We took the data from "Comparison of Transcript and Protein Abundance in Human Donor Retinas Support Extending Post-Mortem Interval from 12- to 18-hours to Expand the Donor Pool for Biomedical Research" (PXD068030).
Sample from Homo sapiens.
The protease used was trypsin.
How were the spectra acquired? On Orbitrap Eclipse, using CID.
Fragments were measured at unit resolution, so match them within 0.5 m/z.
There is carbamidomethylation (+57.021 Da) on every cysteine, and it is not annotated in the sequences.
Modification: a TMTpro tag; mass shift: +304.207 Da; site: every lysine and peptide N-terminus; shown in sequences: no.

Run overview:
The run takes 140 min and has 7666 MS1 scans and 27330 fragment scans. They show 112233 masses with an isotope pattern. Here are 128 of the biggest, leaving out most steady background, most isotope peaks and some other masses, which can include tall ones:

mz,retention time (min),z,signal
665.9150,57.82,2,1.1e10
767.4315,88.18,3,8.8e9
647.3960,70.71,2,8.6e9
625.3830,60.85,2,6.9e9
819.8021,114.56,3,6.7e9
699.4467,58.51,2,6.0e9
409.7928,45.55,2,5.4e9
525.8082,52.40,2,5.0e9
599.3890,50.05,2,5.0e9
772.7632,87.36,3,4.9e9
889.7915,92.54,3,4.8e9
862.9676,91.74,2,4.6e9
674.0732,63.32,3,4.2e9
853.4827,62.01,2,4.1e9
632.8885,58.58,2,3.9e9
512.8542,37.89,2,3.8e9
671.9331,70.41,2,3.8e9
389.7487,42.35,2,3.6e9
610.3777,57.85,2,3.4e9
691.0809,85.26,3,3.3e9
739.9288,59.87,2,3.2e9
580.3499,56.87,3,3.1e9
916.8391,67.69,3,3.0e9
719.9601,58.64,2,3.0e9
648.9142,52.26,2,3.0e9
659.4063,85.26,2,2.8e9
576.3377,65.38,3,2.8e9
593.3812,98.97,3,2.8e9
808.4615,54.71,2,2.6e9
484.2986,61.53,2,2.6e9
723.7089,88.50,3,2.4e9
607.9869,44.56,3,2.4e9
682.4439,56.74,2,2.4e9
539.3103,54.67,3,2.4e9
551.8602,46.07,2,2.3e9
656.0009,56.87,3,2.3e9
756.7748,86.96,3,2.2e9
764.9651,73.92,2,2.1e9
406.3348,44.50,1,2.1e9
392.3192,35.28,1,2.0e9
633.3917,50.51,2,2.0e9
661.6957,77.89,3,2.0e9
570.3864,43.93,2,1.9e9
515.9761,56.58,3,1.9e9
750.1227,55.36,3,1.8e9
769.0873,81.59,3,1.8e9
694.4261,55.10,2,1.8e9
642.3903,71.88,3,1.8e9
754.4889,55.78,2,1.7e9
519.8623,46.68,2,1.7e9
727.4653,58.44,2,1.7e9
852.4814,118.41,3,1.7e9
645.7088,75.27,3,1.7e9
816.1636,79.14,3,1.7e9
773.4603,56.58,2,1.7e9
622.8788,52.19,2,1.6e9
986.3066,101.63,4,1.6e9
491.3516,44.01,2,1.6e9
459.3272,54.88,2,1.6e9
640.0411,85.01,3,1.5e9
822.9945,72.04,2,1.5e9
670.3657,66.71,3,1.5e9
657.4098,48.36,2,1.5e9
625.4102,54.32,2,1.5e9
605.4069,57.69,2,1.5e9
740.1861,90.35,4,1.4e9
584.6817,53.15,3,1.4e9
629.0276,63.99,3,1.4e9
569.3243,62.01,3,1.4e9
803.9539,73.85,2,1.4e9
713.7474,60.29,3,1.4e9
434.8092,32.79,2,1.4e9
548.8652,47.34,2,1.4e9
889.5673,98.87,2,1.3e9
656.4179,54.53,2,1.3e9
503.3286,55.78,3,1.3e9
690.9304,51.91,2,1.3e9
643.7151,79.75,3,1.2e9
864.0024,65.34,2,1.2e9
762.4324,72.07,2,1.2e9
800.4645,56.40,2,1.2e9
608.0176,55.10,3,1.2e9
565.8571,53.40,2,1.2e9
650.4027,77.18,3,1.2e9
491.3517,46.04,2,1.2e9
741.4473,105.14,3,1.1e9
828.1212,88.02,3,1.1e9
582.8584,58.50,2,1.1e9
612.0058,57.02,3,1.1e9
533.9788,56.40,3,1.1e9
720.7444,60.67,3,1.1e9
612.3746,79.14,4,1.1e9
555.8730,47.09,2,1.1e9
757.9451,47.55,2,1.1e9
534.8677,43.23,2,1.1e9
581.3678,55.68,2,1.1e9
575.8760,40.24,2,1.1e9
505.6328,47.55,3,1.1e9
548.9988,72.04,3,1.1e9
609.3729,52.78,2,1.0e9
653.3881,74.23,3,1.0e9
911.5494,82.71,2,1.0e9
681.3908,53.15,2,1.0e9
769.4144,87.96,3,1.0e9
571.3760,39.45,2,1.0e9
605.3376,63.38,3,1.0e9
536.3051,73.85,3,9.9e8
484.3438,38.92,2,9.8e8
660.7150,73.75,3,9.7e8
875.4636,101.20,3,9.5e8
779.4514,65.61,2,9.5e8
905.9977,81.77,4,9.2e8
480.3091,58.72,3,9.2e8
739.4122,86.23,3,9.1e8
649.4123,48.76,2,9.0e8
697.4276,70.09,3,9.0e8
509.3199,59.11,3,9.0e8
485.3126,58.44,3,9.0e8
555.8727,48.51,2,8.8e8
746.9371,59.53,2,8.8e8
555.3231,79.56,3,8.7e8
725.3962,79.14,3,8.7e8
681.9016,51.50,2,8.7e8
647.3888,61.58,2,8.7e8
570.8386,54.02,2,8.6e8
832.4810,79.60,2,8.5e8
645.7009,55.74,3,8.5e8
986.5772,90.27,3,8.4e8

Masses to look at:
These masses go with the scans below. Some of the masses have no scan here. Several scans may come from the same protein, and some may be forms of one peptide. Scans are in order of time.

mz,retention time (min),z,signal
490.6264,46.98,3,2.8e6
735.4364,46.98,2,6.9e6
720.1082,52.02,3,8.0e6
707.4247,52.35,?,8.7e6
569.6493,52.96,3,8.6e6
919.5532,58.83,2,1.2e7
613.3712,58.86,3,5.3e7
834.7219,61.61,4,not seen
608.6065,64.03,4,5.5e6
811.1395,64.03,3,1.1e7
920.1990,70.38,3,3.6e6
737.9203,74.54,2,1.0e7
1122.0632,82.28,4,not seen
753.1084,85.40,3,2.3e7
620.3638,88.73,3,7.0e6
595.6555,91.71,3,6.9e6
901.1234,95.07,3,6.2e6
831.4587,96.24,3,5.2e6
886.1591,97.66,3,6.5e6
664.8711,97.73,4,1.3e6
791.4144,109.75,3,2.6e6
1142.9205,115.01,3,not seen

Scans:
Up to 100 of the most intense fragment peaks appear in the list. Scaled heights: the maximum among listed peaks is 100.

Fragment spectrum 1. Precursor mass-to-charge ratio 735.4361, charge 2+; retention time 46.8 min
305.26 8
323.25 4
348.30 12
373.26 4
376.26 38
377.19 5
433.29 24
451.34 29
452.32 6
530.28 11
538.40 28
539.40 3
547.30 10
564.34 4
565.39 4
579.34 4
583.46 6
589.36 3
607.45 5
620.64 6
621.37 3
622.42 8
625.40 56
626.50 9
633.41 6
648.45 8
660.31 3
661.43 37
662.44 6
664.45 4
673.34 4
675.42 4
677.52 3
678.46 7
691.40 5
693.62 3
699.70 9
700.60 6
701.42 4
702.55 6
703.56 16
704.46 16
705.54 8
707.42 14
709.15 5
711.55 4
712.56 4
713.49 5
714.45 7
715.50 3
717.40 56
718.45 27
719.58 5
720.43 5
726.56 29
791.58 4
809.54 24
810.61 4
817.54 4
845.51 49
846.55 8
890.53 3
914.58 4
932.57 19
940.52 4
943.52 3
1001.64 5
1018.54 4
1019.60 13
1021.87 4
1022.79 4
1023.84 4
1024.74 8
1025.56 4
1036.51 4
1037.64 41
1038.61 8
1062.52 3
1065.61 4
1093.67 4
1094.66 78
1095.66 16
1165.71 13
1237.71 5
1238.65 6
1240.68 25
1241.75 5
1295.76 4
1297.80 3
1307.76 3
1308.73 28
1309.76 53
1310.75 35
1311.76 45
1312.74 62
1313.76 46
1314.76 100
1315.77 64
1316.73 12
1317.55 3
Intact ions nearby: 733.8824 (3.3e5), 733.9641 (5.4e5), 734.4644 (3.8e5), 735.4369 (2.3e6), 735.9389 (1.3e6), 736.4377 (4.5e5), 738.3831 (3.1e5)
Fragment annotation: a(1) = 348.30, b(1) = 376.26, b(1) 13C = 377.19, b(2) = 433.29, y(1) = 451.34, y(1) 13C = 452.32, b(3) = 530.28, y(2) = 538.40, y(2) 13C = 539.40, y(3)-H2O = 607.45, y(3) = 625.40, y(3) 13C = 626.50, a(4) = 633.41, b(4) = 661.43, b(4) 13C = 662.44, a(5) = 704.46, b(5)-H2O = 714.45, b(5)-H2O 13C = 715.50, y(4)-H2O = 720.43, precursor-H2O++ = 726.56, y(5)-H2O = 791.58, y(5) = 809.54, y(5) 13C = 810.61, a(6) = 817.54, b(6) = 845.51, b(6) 13C = 846.55, b(7)-H2O = 914.58, b(7) = 932.57, y(6) = 940.52, b(8)-H2O = 1001.64, b(8) = 1019.60, y(7) = 1037.64, y(7) 13C = 1038.61, y(8) = 1094.66, y(8) 13C = 1095.66
Candidate sequences:
- AGPMALSSK, 0.99

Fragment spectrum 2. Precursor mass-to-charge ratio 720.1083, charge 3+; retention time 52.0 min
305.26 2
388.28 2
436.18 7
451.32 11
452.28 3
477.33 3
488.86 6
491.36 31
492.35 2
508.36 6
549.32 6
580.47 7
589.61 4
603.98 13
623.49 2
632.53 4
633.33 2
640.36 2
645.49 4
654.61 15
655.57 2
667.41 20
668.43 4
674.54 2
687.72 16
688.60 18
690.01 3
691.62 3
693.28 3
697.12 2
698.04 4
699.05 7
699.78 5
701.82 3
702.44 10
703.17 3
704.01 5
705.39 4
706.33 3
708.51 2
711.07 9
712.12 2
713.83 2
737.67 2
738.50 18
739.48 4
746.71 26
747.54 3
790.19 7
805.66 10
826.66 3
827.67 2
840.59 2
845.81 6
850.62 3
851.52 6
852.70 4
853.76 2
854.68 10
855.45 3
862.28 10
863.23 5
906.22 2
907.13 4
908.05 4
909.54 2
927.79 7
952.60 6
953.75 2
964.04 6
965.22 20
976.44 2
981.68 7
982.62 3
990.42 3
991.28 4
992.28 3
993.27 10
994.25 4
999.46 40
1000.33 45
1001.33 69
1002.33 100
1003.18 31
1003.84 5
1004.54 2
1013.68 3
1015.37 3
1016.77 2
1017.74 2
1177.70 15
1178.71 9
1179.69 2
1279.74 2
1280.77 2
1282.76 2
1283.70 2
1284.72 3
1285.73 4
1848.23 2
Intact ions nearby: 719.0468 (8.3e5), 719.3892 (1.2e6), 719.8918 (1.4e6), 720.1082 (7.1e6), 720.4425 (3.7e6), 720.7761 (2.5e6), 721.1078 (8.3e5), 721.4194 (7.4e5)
Fragment annotation: y(1) = 451.32, y(1) 13C = 452.28, b(3)++ = 491.36, b(2) = 549.32, y(8)++ = 589.61, b(5)++ = 603.98, b(6)++ = 654.61, y(3) = 667.41, y(3) 13C = 668.43, b(7)-NH3++ or b(7)-H2O++ = 702.44, b(7)++ = 711.07, y(4) = 738.50, y(4) 13C = 739.48, b(8)++ = 746.71, b(9)++ = 790.19, y(9)++ = 805.66, y(5) = 851.52, y(5) 13C = 852.70, b(10)++ = 854.68, y(10)++ = 862.28, y(6) = 952.60, b(3) = 981.68, b(3) 13C = 982.62, y(8) = 1177.70, y(8) 13C = 1178.71
Candidate sequences:
- MIKPQTLASEK, 0.99

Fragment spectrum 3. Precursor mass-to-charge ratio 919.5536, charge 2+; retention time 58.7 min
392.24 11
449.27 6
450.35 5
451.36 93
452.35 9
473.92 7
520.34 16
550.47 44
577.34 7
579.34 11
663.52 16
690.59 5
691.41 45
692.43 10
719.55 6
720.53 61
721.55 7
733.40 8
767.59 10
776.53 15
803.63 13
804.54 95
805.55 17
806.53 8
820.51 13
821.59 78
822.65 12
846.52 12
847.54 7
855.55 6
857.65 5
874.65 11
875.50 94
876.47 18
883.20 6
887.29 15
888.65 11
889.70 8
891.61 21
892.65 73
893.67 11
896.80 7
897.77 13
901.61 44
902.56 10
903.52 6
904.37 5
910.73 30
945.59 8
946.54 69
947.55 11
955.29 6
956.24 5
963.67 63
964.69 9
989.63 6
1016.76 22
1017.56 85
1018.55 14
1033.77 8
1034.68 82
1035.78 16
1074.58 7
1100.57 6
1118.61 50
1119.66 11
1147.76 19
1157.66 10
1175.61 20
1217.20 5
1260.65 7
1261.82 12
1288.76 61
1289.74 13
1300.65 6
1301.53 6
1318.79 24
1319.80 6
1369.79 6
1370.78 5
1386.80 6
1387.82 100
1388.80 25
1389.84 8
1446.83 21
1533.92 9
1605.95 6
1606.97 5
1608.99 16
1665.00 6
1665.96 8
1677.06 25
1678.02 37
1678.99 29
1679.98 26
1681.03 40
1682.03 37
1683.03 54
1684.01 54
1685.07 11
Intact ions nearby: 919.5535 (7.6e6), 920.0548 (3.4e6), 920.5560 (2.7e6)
Fragment annotation: b(1) = 392.24, b(2) = 449.27, y(1) = 451.36, y(1) 13C = 452.35, b(3) = 520.34, y(2) = 550.47, b(4) = 577.34, y(3) = 663.52, b(5) = 691.41, b(5) 13C = 692.43, y(4) = 720.53, y(4) 13C = 721.55, a(6) = 776.53, y(5)-H2O = 803.63, b(6) = 804.54, b(6) 13C = 805.55, y(5) = 821.59, y(5) 13C = 822.65, b(7)-H2O = 857.65, y(6)-H2O = 874.65, b(7) = 875.50, b(7) 13C = 876.47, y(6) = 892.65, y(6) 13C = 893.67, precursor-H2O++ = 910.73, y(7)-H2O = 945.59, b(8) = 946.54, b(8) 13C = 947.55, y(7) = 963.67, y(7) 13C = 964.69, a(9) = 989.63, b(9) = 1017.56, b(9) 13C = 1018.55, y(8) = 1034.68, y(8) 13C = 1035.78, b(10)-H2O = 1100.57, b(10) = 1118.61, b(10) 13C = 1119.66, y(9) = 1147.76, b(11)-H2O = 1157.66, b(11) = 1175.61, y(10) = 1261.82, b(12) = 1288.76, b(12) 13C = 1289.74, y(11) = 1318.79, y(11) 13C = 1319.80, b(13)-H2O = 1369.79, b(13) = 1387.82, b(13) 13C = 1388.80, y(13) = 1446.83
Candidate sequences:
- SGAGNIAAATGLVK, 0.99

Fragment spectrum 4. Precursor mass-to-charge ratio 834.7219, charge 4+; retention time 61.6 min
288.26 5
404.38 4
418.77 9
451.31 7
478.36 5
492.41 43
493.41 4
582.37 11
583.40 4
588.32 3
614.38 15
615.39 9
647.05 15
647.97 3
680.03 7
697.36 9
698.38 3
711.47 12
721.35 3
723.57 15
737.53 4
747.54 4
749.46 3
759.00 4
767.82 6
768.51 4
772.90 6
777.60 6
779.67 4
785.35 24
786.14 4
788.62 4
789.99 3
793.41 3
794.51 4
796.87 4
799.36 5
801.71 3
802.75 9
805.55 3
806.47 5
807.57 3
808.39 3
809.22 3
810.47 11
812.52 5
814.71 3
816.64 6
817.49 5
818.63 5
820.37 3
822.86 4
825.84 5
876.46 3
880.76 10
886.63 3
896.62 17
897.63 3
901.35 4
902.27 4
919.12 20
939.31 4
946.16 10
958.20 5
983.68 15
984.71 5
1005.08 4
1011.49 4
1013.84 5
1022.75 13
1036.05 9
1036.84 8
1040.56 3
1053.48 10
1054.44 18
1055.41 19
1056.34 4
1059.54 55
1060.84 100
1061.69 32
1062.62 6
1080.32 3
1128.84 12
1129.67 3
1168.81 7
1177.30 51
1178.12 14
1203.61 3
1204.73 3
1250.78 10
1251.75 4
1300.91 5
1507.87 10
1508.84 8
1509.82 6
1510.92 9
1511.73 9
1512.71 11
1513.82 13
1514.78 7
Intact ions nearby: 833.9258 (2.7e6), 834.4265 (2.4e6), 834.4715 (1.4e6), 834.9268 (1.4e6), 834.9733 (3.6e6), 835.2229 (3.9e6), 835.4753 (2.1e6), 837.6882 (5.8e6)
Fragment annotation: b(2)++ = 418.77, y(1) = 451.31, b(3)++ = 492.41, y(2) = 582.37, y(2) 13C = 583.40, b(6)++ = 647.05, y(3) = 697.36, y(3) 13C = 698.38, b(7)++ = 711.47, y(7)++ = 723.57, b(1) = 737.53, y(15)+++ = 785.35, y(4)-H2O = 794.51, y(4) = 812.52, b(2)-H2O = 818.63, b(15)+++ = 880.76, b(10)++ = 896.62, b(16)+++ = 919.12, b(11)++ = 946.16, y(11)++ = 958.20, b(3) = 983.68, b(3) 13C = 984.71, y(12)++ = 1022.75, y(13)++ = 1080.32, y(14)++ = 1128.84, y(15)++ = 1177.30, y(16)++ = 1250.78
Candidate sequences:
- KVFPPDEIEQVSNKDDMK, 0.99

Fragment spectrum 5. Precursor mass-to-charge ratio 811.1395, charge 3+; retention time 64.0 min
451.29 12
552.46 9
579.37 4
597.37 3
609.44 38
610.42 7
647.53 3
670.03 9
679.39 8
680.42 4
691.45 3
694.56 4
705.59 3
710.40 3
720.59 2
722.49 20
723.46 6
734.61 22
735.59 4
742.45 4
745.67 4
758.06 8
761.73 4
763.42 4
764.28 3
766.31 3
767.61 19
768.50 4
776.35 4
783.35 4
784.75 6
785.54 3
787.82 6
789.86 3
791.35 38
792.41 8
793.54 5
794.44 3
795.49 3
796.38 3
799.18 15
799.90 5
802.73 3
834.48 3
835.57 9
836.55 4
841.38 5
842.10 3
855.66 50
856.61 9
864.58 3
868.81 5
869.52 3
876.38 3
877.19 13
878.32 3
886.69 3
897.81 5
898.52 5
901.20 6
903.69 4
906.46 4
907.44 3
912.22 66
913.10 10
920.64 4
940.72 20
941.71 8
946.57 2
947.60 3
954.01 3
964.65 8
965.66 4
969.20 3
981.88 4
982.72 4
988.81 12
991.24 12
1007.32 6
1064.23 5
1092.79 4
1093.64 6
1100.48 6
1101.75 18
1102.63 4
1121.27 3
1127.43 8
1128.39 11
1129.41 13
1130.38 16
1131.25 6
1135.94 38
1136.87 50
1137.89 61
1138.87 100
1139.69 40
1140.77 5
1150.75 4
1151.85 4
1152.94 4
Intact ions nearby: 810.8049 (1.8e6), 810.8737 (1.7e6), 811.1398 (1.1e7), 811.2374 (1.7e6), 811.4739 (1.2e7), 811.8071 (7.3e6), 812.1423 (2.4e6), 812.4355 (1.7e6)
Fragment annotation: y(1) = 451.29, y(2) = 552.46, y(3) = 609.44, y(3) 13C = 610.42, b(6)++ = 670.03, b(3) = 679.39, b(3) 13C = 680.42, y(4) = 722.49, y(4) 13C = 723.46, b(7)++ = 734.61, b(8)++ = 799.18, y(5) = 835.57, y(5) 13C = 836.55, b(9)++ = 855.66, y(10)++ = 877.19, b(5) = 906.46, b(5) 13C = 907.44, b(10)++ = 912.22, b(11)++ = 940.72, y(6) = 964.65, y(6) 13C = 965.66, b(12)++ = 991.24, y(7) = 1093.64
Candidate sequences:
- NMEINKEELLGTK, 0.99

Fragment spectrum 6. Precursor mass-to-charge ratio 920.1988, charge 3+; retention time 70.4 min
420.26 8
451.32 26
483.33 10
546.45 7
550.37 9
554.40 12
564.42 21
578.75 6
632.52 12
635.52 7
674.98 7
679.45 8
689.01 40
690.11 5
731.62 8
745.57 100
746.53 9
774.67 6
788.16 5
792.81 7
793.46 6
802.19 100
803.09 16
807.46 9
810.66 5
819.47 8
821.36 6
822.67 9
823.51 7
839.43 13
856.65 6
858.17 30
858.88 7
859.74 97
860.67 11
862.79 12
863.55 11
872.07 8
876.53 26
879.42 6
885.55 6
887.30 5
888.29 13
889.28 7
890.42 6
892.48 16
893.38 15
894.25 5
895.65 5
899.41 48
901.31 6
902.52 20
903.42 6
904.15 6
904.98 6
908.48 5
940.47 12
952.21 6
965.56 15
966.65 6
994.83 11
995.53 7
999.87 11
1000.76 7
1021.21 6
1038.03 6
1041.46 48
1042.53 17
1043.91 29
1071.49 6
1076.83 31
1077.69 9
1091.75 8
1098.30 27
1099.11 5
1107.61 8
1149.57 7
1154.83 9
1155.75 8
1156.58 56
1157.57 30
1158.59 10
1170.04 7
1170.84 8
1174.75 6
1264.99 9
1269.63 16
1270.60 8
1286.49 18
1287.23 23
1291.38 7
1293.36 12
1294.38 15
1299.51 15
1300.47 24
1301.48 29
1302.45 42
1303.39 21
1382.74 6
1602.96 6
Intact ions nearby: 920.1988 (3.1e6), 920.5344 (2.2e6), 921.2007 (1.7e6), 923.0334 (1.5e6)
Fragment annotation: b(1) = 420.26, y(1) = 451.32, b(3)++ = 483.33, y(2)-H2O = 546.45, y(2) = 564.42, b(6)++ = 632.52, y(8)++ = 635.52, y(3) = 679.45, b(7)++ = 689.01, b(8)++ = 745.57, b(9)++ = 802.19, y(4)-H2O = 821.36, y(4) = 839.43, b(10)++ = 859.74, y(5) = 940.47, b(3) = 965.56, b(3) 13C = 966.65, y(6) = 1041.46, y(6) 13C = 1042.53, b(14)++ = 1098.30, b(5) = 1149.57, b(15)++ = 1154.83, y(7) = 1156.58, y(7) 13C = 1157.57, y(8) = 1269.63, y(8) 13C = 1270.60, y(9) = 1382.74, b(9) = 1602.96
Candidate sequences:
- DLKPSNLLLN(deam)TTCDLK, 0.50
- DLKPSNLLIN(deam)TTCDLK, 0.50
These differ only by I and L, which have the same mass.

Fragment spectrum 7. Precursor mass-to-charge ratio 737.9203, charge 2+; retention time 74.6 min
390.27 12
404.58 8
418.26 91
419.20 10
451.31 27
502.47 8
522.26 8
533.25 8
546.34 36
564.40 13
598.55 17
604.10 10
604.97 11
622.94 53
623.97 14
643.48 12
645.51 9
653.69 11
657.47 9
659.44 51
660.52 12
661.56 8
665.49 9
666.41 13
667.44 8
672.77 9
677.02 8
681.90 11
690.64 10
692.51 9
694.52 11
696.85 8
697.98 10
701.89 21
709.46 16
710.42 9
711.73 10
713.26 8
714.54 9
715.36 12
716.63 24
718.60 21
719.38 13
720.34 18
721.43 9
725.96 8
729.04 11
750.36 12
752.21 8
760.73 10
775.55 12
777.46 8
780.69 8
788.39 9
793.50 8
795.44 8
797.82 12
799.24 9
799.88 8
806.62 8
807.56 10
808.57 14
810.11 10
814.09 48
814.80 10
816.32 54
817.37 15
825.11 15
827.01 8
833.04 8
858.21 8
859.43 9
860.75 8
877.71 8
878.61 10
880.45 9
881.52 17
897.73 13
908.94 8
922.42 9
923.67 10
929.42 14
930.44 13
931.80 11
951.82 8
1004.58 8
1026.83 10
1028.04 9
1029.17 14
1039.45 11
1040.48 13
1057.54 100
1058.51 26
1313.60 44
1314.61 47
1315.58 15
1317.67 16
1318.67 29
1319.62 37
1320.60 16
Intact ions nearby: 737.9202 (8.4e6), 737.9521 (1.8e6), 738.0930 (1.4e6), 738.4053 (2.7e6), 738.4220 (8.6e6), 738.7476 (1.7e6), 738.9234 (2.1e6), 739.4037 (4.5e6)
Fragment annotation: a(1) = 390.27, y(4) or b(1) = 418.26, y(5) = 533.25, b(2) = 546.34, b(3) = 659.44, b(3) 13C = 660.52, precursor-H2O++ = 729.04, y(7) = 816.32, y(7) 13C = 817.37, y(8) = 929.42, y(9)-NH3 or b(6)-NH3 = 1040.48, y(9) = 1057.54, y(9) 13C = 1058.51
Candidate sequences:
- IQLPWDSVGR, 0.99

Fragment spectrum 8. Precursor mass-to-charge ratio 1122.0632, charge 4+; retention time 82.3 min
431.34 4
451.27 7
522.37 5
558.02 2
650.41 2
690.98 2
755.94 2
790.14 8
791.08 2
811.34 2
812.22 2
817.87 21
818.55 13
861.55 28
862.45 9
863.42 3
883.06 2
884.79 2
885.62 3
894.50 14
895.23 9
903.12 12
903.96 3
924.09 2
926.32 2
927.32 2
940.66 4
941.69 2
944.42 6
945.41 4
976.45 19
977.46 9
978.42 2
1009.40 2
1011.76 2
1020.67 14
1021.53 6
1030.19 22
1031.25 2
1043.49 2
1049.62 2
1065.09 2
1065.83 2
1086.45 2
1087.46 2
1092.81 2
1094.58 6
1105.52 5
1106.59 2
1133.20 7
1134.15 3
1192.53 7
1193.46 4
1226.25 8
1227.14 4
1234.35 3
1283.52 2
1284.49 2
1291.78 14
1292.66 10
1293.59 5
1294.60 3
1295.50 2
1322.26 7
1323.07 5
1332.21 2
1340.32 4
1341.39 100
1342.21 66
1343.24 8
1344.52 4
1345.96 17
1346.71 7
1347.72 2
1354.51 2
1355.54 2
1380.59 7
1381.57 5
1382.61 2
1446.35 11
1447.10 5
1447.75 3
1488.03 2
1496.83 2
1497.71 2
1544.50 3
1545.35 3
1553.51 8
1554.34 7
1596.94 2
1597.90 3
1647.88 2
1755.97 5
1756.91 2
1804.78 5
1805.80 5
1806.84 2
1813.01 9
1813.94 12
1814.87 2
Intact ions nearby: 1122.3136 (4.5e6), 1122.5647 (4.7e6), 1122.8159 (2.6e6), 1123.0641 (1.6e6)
Fragment annotation: y(5)++ = 431.34, y(1) = 451.27, y(2) = 522.37, b(10)++ = 818.55, y(5) = 861.55, y(5) 13C = 862.45, b(11)++ = 883.06, y(14)++ = 903.12, y(6) = 976.45, y(6) 13C = 977.46, b(13)++ = 1020.67, y(7) = 1105.52, y(7) 13C = 1106.59, y(8) = 1192.53, y(8) 13C = 1193.46, b(16)++ = 1226.25, b(17)++ = 1291.78, b(18)++ = 1341.39, y(10) = 1380.59, y(10) 13C = 1381.57, b(20)++ = 1446.35, b(21)++ = 1496.83, b(22)++ = 1553.51, b(23)++ = 1596.94, y(14) = 1804.78, y(14) 13C = 1805.80, b(27)++ = 1813.01
Candidate sequences:
- KFCAGGSYVGEDCPQWMVPITISTSEDPNQAK, 0.99

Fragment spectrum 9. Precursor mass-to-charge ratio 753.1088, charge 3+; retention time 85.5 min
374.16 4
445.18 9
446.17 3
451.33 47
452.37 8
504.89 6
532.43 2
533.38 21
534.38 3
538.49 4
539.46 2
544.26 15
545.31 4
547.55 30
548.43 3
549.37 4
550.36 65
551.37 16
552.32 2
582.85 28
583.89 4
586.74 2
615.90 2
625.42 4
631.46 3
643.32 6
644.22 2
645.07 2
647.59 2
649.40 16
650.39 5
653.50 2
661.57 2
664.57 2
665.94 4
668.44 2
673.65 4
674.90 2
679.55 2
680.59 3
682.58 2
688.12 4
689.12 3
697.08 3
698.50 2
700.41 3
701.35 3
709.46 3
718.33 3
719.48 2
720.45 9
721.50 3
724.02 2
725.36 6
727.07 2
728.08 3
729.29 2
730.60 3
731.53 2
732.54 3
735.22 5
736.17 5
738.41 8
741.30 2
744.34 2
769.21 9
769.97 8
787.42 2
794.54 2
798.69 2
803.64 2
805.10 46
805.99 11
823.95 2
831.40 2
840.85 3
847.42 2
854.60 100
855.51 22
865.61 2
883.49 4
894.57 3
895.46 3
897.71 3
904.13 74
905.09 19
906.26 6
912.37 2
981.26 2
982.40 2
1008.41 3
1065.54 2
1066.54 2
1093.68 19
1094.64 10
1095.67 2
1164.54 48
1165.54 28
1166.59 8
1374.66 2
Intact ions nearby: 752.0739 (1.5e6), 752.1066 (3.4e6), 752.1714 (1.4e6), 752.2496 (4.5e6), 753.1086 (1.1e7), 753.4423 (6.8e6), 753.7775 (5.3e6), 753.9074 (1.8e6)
Fragment annotation: y(1) = 451.33, y(1) 13C = 452.37, b(7)++ or y(2)-NH3 = 533.38, y(7)++ = 547.55, y(2) = 550.36, y(2) 13C = 551.37, b(8)++ = 582.85, y(9)++ = 625.42, y(3) = 649.40, y(3) 13C = 650.39, y(4) = 720.45, y(4) 13C = 721.50, b(11)++ = 769.21, b(12)++ = 805.10, b(13)++ = 854.60, y(5) = 883.49, b(5) = 895.46, b(14)++ = 904.13, b(6) = 1008.41, b(7) = 1065.54, y(7) = 1093.68, y(7) 13C = 1094.64, b(8) = 1164.54, b(8) 13C = 1165.54, b(10) = 1374.66
Candidate sequences:
- SM(ox)LDQLGVPLYAVVK, 0.99

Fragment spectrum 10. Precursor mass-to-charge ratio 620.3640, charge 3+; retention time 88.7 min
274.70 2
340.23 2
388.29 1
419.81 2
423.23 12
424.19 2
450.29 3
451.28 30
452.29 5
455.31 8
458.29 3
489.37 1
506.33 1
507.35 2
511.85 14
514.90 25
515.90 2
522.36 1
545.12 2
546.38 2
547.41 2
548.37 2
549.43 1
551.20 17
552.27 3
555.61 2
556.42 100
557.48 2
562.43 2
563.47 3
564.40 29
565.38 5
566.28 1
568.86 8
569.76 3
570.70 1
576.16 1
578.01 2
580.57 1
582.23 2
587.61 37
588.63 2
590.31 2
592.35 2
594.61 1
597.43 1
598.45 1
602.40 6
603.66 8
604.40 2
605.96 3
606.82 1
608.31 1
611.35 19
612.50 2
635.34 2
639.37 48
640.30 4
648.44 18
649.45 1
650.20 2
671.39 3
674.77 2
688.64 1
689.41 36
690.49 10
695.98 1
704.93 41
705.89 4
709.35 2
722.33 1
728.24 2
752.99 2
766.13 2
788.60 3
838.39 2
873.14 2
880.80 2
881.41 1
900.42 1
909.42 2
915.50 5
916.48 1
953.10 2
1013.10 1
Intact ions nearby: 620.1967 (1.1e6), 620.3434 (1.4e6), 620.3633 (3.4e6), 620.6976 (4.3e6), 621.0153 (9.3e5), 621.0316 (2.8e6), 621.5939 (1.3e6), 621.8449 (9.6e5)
Fragment annotation: y(1) = 451.28, y(1) 13C = 452.29, b(6)++ = 455.31, y(2) = 564.40, y(2) 13C = 565.38, y(3) = 635.34, b(10)-H2O++ = 639.37, b(10)++ = 648.44, b(11)++ = 704.93
Candidate sequences:
- ASVFEALDSALK, 0.99

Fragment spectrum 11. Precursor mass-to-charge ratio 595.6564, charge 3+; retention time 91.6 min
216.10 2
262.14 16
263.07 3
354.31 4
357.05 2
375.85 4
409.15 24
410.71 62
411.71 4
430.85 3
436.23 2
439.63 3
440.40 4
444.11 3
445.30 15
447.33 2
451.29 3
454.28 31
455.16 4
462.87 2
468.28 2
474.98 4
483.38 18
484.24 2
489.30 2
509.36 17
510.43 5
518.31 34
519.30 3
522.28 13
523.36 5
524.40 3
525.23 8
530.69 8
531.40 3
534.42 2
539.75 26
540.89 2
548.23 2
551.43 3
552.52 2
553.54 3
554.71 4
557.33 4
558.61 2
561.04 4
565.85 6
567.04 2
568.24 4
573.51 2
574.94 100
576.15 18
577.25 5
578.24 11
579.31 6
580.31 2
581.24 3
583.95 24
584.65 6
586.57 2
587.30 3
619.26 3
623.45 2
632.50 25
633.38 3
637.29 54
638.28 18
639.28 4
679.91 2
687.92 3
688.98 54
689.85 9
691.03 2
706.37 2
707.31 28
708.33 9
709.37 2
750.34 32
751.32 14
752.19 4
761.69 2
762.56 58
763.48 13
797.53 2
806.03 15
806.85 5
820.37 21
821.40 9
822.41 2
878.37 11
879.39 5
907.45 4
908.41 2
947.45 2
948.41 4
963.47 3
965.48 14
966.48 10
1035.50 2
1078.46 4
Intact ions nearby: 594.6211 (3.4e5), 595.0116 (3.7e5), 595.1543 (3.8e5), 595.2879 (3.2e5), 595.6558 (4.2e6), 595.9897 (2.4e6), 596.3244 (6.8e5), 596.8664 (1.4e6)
Fragment annotation: y(2) = 262.14, y(6)++ = 375.85, y(3) = 409.15, b(5)++ = 410.71, b(6)-H2O++ = 445.30, b(6)++ = 454.28, y(8)++ = 483.38, b(7)-H2O++ = 509.36, b(7)++ = 518.31, y(4) = 522.28, y(4) 13C = 523.36, y(9)++ = 539.75, b(8)++ = 574.94, y(5)-H2O = 619.26, b(9)++ = 632.50, y(5) = 637.29, y(5) 13C = 638.28, b(10)++ = 688.98, b(4) = 707.31, b(4) 13C = 708.33, y(6) = 750.34, y(6) 13C = 751.32, b(11)++ = 762.56, b(12)++ = 806.03, b(5) = 820.37, b(5) 13C = 821.40, y(7) = 878.37, y(7) 13C = 879.39, b(6) = 907.45, b(6) 13C = 908.41, y(8) = 965.48, y(8) 13C = 966.48, b(7) = 1035.50, y(9) = 1078.46
Candidate sequences:
- AAEMLSQLDLFSR, 0.99

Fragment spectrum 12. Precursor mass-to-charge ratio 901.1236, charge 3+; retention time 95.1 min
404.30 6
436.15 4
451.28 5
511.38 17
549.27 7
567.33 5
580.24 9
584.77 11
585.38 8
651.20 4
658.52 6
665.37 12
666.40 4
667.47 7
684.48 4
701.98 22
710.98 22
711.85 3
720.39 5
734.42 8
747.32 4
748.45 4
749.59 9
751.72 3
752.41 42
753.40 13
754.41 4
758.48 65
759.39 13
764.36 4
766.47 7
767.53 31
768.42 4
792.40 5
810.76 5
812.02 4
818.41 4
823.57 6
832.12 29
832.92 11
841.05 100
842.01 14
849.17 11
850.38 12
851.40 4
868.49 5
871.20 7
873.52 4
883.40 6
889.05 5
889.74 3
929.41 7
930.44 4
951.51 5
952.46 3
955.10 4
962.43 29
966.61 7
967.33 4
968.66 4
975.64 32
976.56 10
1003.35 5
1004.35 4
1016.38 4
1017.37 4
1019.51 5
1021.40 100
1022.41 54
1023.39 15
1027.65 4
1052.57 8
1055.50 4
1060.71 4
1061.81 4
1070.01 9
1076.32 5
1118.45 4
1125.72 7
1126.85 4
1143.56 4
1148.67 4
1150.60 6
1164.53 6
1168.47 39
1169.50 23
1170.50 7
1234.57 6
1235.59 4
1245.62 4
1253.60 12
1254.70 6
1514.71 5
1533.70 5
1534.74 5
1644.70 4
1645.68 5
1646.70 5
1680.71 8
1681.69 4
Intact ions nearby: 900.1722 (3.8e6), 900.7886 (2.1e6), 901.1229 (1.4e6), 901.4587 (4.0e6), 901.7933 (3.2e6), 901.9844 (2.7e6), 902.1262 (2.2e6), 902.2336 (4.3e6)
Fragment annotation: b(1) = 404.30, y(8)++ = 511.38, y(4) = 580.24, y(9)++ = 584.77, b(3) = 665.37, b(3) 13C = 666.40, b(11)-H2O++ = 701.98, b(11)++ = 710.98, b(4)-H2O = 734.42, b(4) = 752.41, b(4) 13C = 753.40, b(12)-H2O++ = 758.48, b(12)++ = 767.53, y(13)++ = 792.40, b(13)-H2O++ = 832.12, b(13)++ = 841.05, y(6)-NH3 or y(14)++ = 850.38, b(6)-NH3 = 929.41, b(6)-NH3 13C = 930.44, y(17)++ = 975.64, y(8) = 1021.40, y(8) 13C = 1022.41, b(17)-H2O++ = 1052.57, b(8) = 1118.45, y(9) = 1168.47, y(9) 13C = 1169.50, b(12) = 1533.70, b(12) 13C = 1534.74
Candidate sequences:
- VNFSPPGDTNSLFPGTWYLER, 0.99

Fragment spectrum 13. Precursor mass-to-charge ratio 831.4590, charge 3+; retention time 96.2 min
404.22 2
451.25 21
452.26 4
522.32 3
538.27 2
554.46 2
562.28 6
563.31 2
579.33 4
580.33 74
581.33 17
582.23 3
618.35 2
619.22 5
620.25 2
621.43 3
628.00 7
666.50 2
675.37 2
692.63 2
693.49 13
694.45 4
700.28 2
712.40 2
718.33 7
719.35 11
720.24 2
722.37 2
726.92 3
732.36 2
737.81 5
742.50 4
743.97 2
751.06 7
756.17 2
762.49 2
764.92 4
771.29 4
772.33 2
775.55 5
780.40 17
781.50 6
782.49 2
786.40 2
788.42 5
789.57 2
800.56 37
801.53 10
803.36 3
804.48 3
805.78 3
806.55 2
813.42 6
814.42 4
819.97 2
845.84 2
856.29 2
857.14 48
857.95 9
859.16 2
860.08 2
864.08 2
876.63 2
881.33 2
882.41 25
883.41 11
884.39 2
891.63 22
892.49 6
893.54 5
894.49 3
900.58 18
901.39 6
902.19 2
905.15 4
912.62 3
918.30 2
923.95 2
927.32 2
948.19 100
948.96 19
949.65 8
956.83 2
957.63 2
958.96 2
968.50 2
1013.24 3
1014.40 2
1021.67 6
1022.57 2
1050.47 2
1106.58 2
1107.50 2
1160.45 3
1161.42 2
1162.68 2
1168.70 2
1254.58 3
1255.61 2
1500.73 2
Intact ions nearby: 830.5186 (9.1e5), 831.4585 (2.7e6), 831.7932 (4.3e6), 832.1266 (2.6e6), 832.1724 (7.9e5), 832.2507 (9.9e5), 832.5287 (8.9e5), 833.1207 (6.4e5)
Fragment annotation: y(1) = 451.25, y(1) 13C = 452.26, y(2)-H2O = 562.28, y(2) = 580.33, y(2) 13C = 581.33, b(3) = 618.35, y(3)-H2O = 675.37, b(4) = 719.35, b(4) 13C = 720.24, y(4) = 780.40, y(4) 13C = 781.50, b(12)++ = 800.56, y(12)++ = 805.78, b(13)++ = 857.14, b(5) = 882.41, b(5) 13C = 883.41, b(14)-H2O++ = 891.63, b(14)++ = 900.58, b(15)-H2O++ = 948.19, b(7) = 1050.47, b(9) = 1254.58, b(9) 13C = 1255.61
Candidate sequences:
- VDVTYPAGFMDVISIEK, 0.99

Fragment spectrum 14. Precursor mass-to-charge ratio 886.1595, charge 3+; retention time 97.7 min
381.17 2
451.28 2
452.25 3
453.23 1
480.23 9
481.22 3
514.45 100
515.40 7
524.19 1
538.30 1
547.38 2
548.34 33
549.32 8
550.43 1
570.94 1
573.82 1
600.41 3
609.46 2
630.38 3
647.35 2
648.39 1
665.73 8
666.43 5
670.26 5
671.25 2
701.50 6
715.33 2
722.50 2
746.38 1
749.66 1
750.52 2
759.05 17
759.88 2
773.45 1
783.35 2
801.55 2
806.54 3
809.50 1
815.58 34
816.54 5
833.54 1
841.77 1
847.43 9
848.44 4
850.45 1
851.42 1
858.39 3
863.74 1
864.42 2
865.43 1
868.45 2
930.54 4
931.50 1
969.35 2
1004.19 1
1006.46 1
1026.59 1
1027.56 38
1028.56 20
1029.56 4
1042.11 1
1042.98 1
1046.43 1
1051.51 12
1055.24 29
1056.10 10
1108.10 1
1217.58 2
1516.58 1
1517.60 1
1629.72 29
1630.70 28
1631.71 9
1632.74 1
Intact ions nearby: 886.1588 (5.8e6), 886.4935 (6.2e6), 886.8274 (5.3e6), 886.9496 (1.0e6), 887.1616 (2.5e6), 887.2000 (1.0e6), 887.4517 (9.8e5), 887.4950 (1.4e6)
Fragment annotation: y(1) = 451.28, y(6)++ = 514.45, y(2) = 548.34, y(2) 13C = 549.32, y(3)-NH3 = 630.38, y(3) = 647.35, y(3) 13C = 648.39, b(9)++ = 665.73, b(10)++ = 701.50, b(11)++ = 759.05, b(12)-H2O++ = 806.54, b(12)++ = 815.58, b(5) = 847.43, b(5) 13C = 848.44, y(5) = 930.54, y(5) 13C = 931.50, y(6) = 1027.56, y(6) 13C = 1028.56, y(16)++ or b(16)++ = 1055.24, b(12) = 1629.72, b(12) 13C = 1630.70
Candidate sequences:
- NEPTTPSWLADIPPWVPK, 0.99

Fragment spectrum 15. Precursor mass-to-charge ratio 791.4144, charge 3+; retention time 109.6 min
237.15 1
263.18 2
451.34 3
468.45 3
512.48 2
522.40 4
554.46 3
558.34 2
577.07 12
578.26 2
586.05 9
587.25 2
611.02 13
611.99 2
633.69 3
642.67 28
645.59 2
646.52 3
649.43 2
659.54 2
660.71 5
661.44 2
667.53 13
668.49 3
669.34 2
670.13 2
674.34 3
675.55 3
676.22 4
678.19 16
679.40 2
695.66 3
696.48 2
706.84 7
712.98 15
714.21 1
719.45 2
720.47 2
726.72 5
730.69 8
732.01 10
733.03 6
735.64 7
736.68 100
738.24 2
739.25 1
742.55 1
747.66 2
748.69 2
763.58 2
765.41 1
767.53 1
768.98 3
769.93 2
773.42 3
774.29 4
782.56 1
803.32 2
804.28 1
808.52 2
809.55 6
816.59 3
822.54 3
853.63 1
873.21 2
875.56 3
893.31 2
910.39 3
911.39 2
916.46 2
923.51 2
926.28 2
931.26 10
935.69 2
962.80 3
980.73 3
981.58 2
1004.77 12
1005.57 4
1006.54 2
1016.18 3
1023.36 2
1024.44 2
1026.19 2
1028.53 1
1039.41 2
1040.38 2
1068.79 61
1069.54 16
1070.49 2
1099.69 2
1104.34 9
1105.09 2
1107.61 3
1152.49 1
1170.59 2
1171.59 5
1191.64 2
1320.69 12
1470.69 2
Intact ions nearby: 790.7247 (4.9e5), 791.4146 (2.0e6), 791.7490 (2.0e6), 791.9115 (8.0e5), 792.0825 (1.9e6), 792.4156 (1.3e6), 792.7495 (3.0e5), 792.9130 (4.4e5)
Fragment annotation: y(9)++ = 577.07, b(8)++ = 611.02, b(3) = 659.54, b(9)++ = 667.53, b(10)++ = 732.01, b(16)+++ = 736.68, b(4) = 822.54, y(7) = 910.39, y(7) 13C = 911.39, b(13)++ = 931.26, b(14)++ = 1004.77, y(8) = 1039.41, y(8) 13C = 1040.38, b(15)++ = 1068.79, b(16)++ = 1104.34, b(7) = 1107.61
Candidate sequences:
- QILYLGDLLETCHFQAF, 0.99

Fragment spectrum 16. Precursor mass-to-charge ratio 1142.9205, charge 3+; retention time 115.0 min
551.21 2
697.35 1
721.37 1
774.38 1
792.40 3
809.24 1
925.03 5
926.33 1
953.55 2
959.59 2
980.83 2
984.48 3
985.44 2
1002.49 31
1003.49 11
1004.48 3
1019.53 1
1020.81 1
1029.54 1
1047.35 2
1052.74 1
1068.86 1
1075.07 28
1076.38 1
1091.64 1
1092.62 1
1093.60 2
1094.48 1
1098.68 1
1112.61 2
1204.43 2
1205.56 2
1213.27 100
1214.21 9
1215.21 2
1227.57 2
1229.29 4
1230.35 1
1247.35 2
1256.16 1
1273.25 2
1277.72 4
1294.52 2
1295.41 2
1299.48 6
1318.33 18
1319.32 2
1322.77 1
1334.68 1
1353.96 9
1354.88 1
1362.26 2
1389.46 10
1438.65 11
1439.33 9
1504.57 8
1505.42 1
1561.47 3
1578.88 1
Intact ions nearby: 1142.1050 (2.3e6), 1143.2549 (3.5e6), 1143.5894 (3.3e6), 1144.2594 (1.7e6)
Fragment annotation: y(7) = 792.40, b(14)++ = 925.03, b(15)-H2O++ = 959.59, y(9)-H2O = 984.48, y(9) = 1002.49, b(17)++ = 1213.27, b(19)++ = 1318.33, b(20)++ = 1353.96, b(21)++ = 1389.46, b(22)++ = 1438.65, b(24)++ = 1561.47
Candidate sequences:
- NAATEDLWESLENASGKPIAAVMNTW, 0.90

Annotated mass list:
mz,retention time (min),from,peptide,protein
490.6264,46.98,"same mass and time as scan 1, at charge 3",AGPMALSSK,MAP1A
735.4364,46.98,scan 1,AGPMALSSK,MAP1A
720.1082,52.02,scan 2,MIKPQTLASEK,PRXL2A
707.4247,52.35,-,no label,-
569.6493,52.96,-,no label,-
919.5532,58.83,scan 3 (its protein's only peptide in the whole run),SGAGNIAAATGLVK,SNCB (rests on one peptide)
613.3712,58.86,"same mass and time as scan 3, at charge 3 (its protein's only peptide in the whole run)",SGAGNIAAATGLVK,SNCB (rests on one peptide)
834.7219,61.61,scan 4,KVFPPDEIEQVSNKDDMK,MTCH1
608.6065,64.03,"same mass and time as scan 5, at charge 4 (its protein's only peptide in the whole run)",NMEINKEELLGTK,MRPS35 (rests on one peptide)
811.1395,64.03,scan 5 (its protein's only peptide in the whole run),NMEINKEELLGTK,MRPS35 (rests on one peptide)
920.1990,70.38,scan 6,DLKPSNLLLN(deam)TTCDLK (I or L uncertain),MAPK1 (or a close relative)
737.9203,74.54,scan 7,IQLPWDSVGR,HMGCS2
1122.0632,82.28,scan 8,KFCAGGSYVGEDCPQWMVPITISTSEDPNQAK,NPEPPS
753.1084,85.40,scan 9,SM(ox)LDQLGVPLYAVVK,PRXL2A
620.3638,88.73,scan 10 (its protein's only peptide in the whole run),ASVFEALDSALK,SORBS2 (rests on one peptide)
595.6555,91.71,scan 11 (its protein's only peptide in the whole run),AAEMLSQLDLFSR,IGBP1 (rests on one peptide)
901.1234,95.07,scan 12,VNFSPPGDTNSLFPGTWYLER,HMGCS2
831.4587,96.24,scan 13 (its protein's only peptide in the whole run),VDVTYPAGFMDVISIEK,RPS4Y1 (rests on one peptide)
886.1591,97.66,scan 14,NEPTTPSWLADIPPWVPK,MAP1A
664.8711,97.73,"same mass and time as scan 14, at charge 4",NEPTTPSWLADIPPWVPK,MAP1A
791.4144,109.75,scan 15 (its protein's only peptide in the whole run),QILYLGDLLETCHFQAF,EIF3K (rests on one peptide)
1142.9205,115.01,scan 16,NAATEDLWESLENASGKPIAAVMNTW,NPEPPS

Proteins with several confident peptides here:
- Scans 1 and 14: 2 peptides of Microtubule-associated protein 1A (MAP1A, P78559). These scans cover residues 1831-1848 and 2676-2684 of its 2803 residues.
- Scans 2 and 9: 2 peptides of Peroxiredoxin-like 2A (PRXL2A, Q9BRX8). These scans cover residues 100-114 and 218-228 of its 229 residues.
- Scans 7 and 12: 2 peptides of Hydroxymethylglutaryl-CoA synthase, mitochondrial (HMGCS2, P54868). These scans cover residues 117-126 and 474-494 of its 508 residues.
- Scans 8 and 16: 2 peptides of Puromycin-sensitive aminopeptidase (NPEPPS, P55786). These scans cover residues 472-497 and 525-556 of its 919 residues.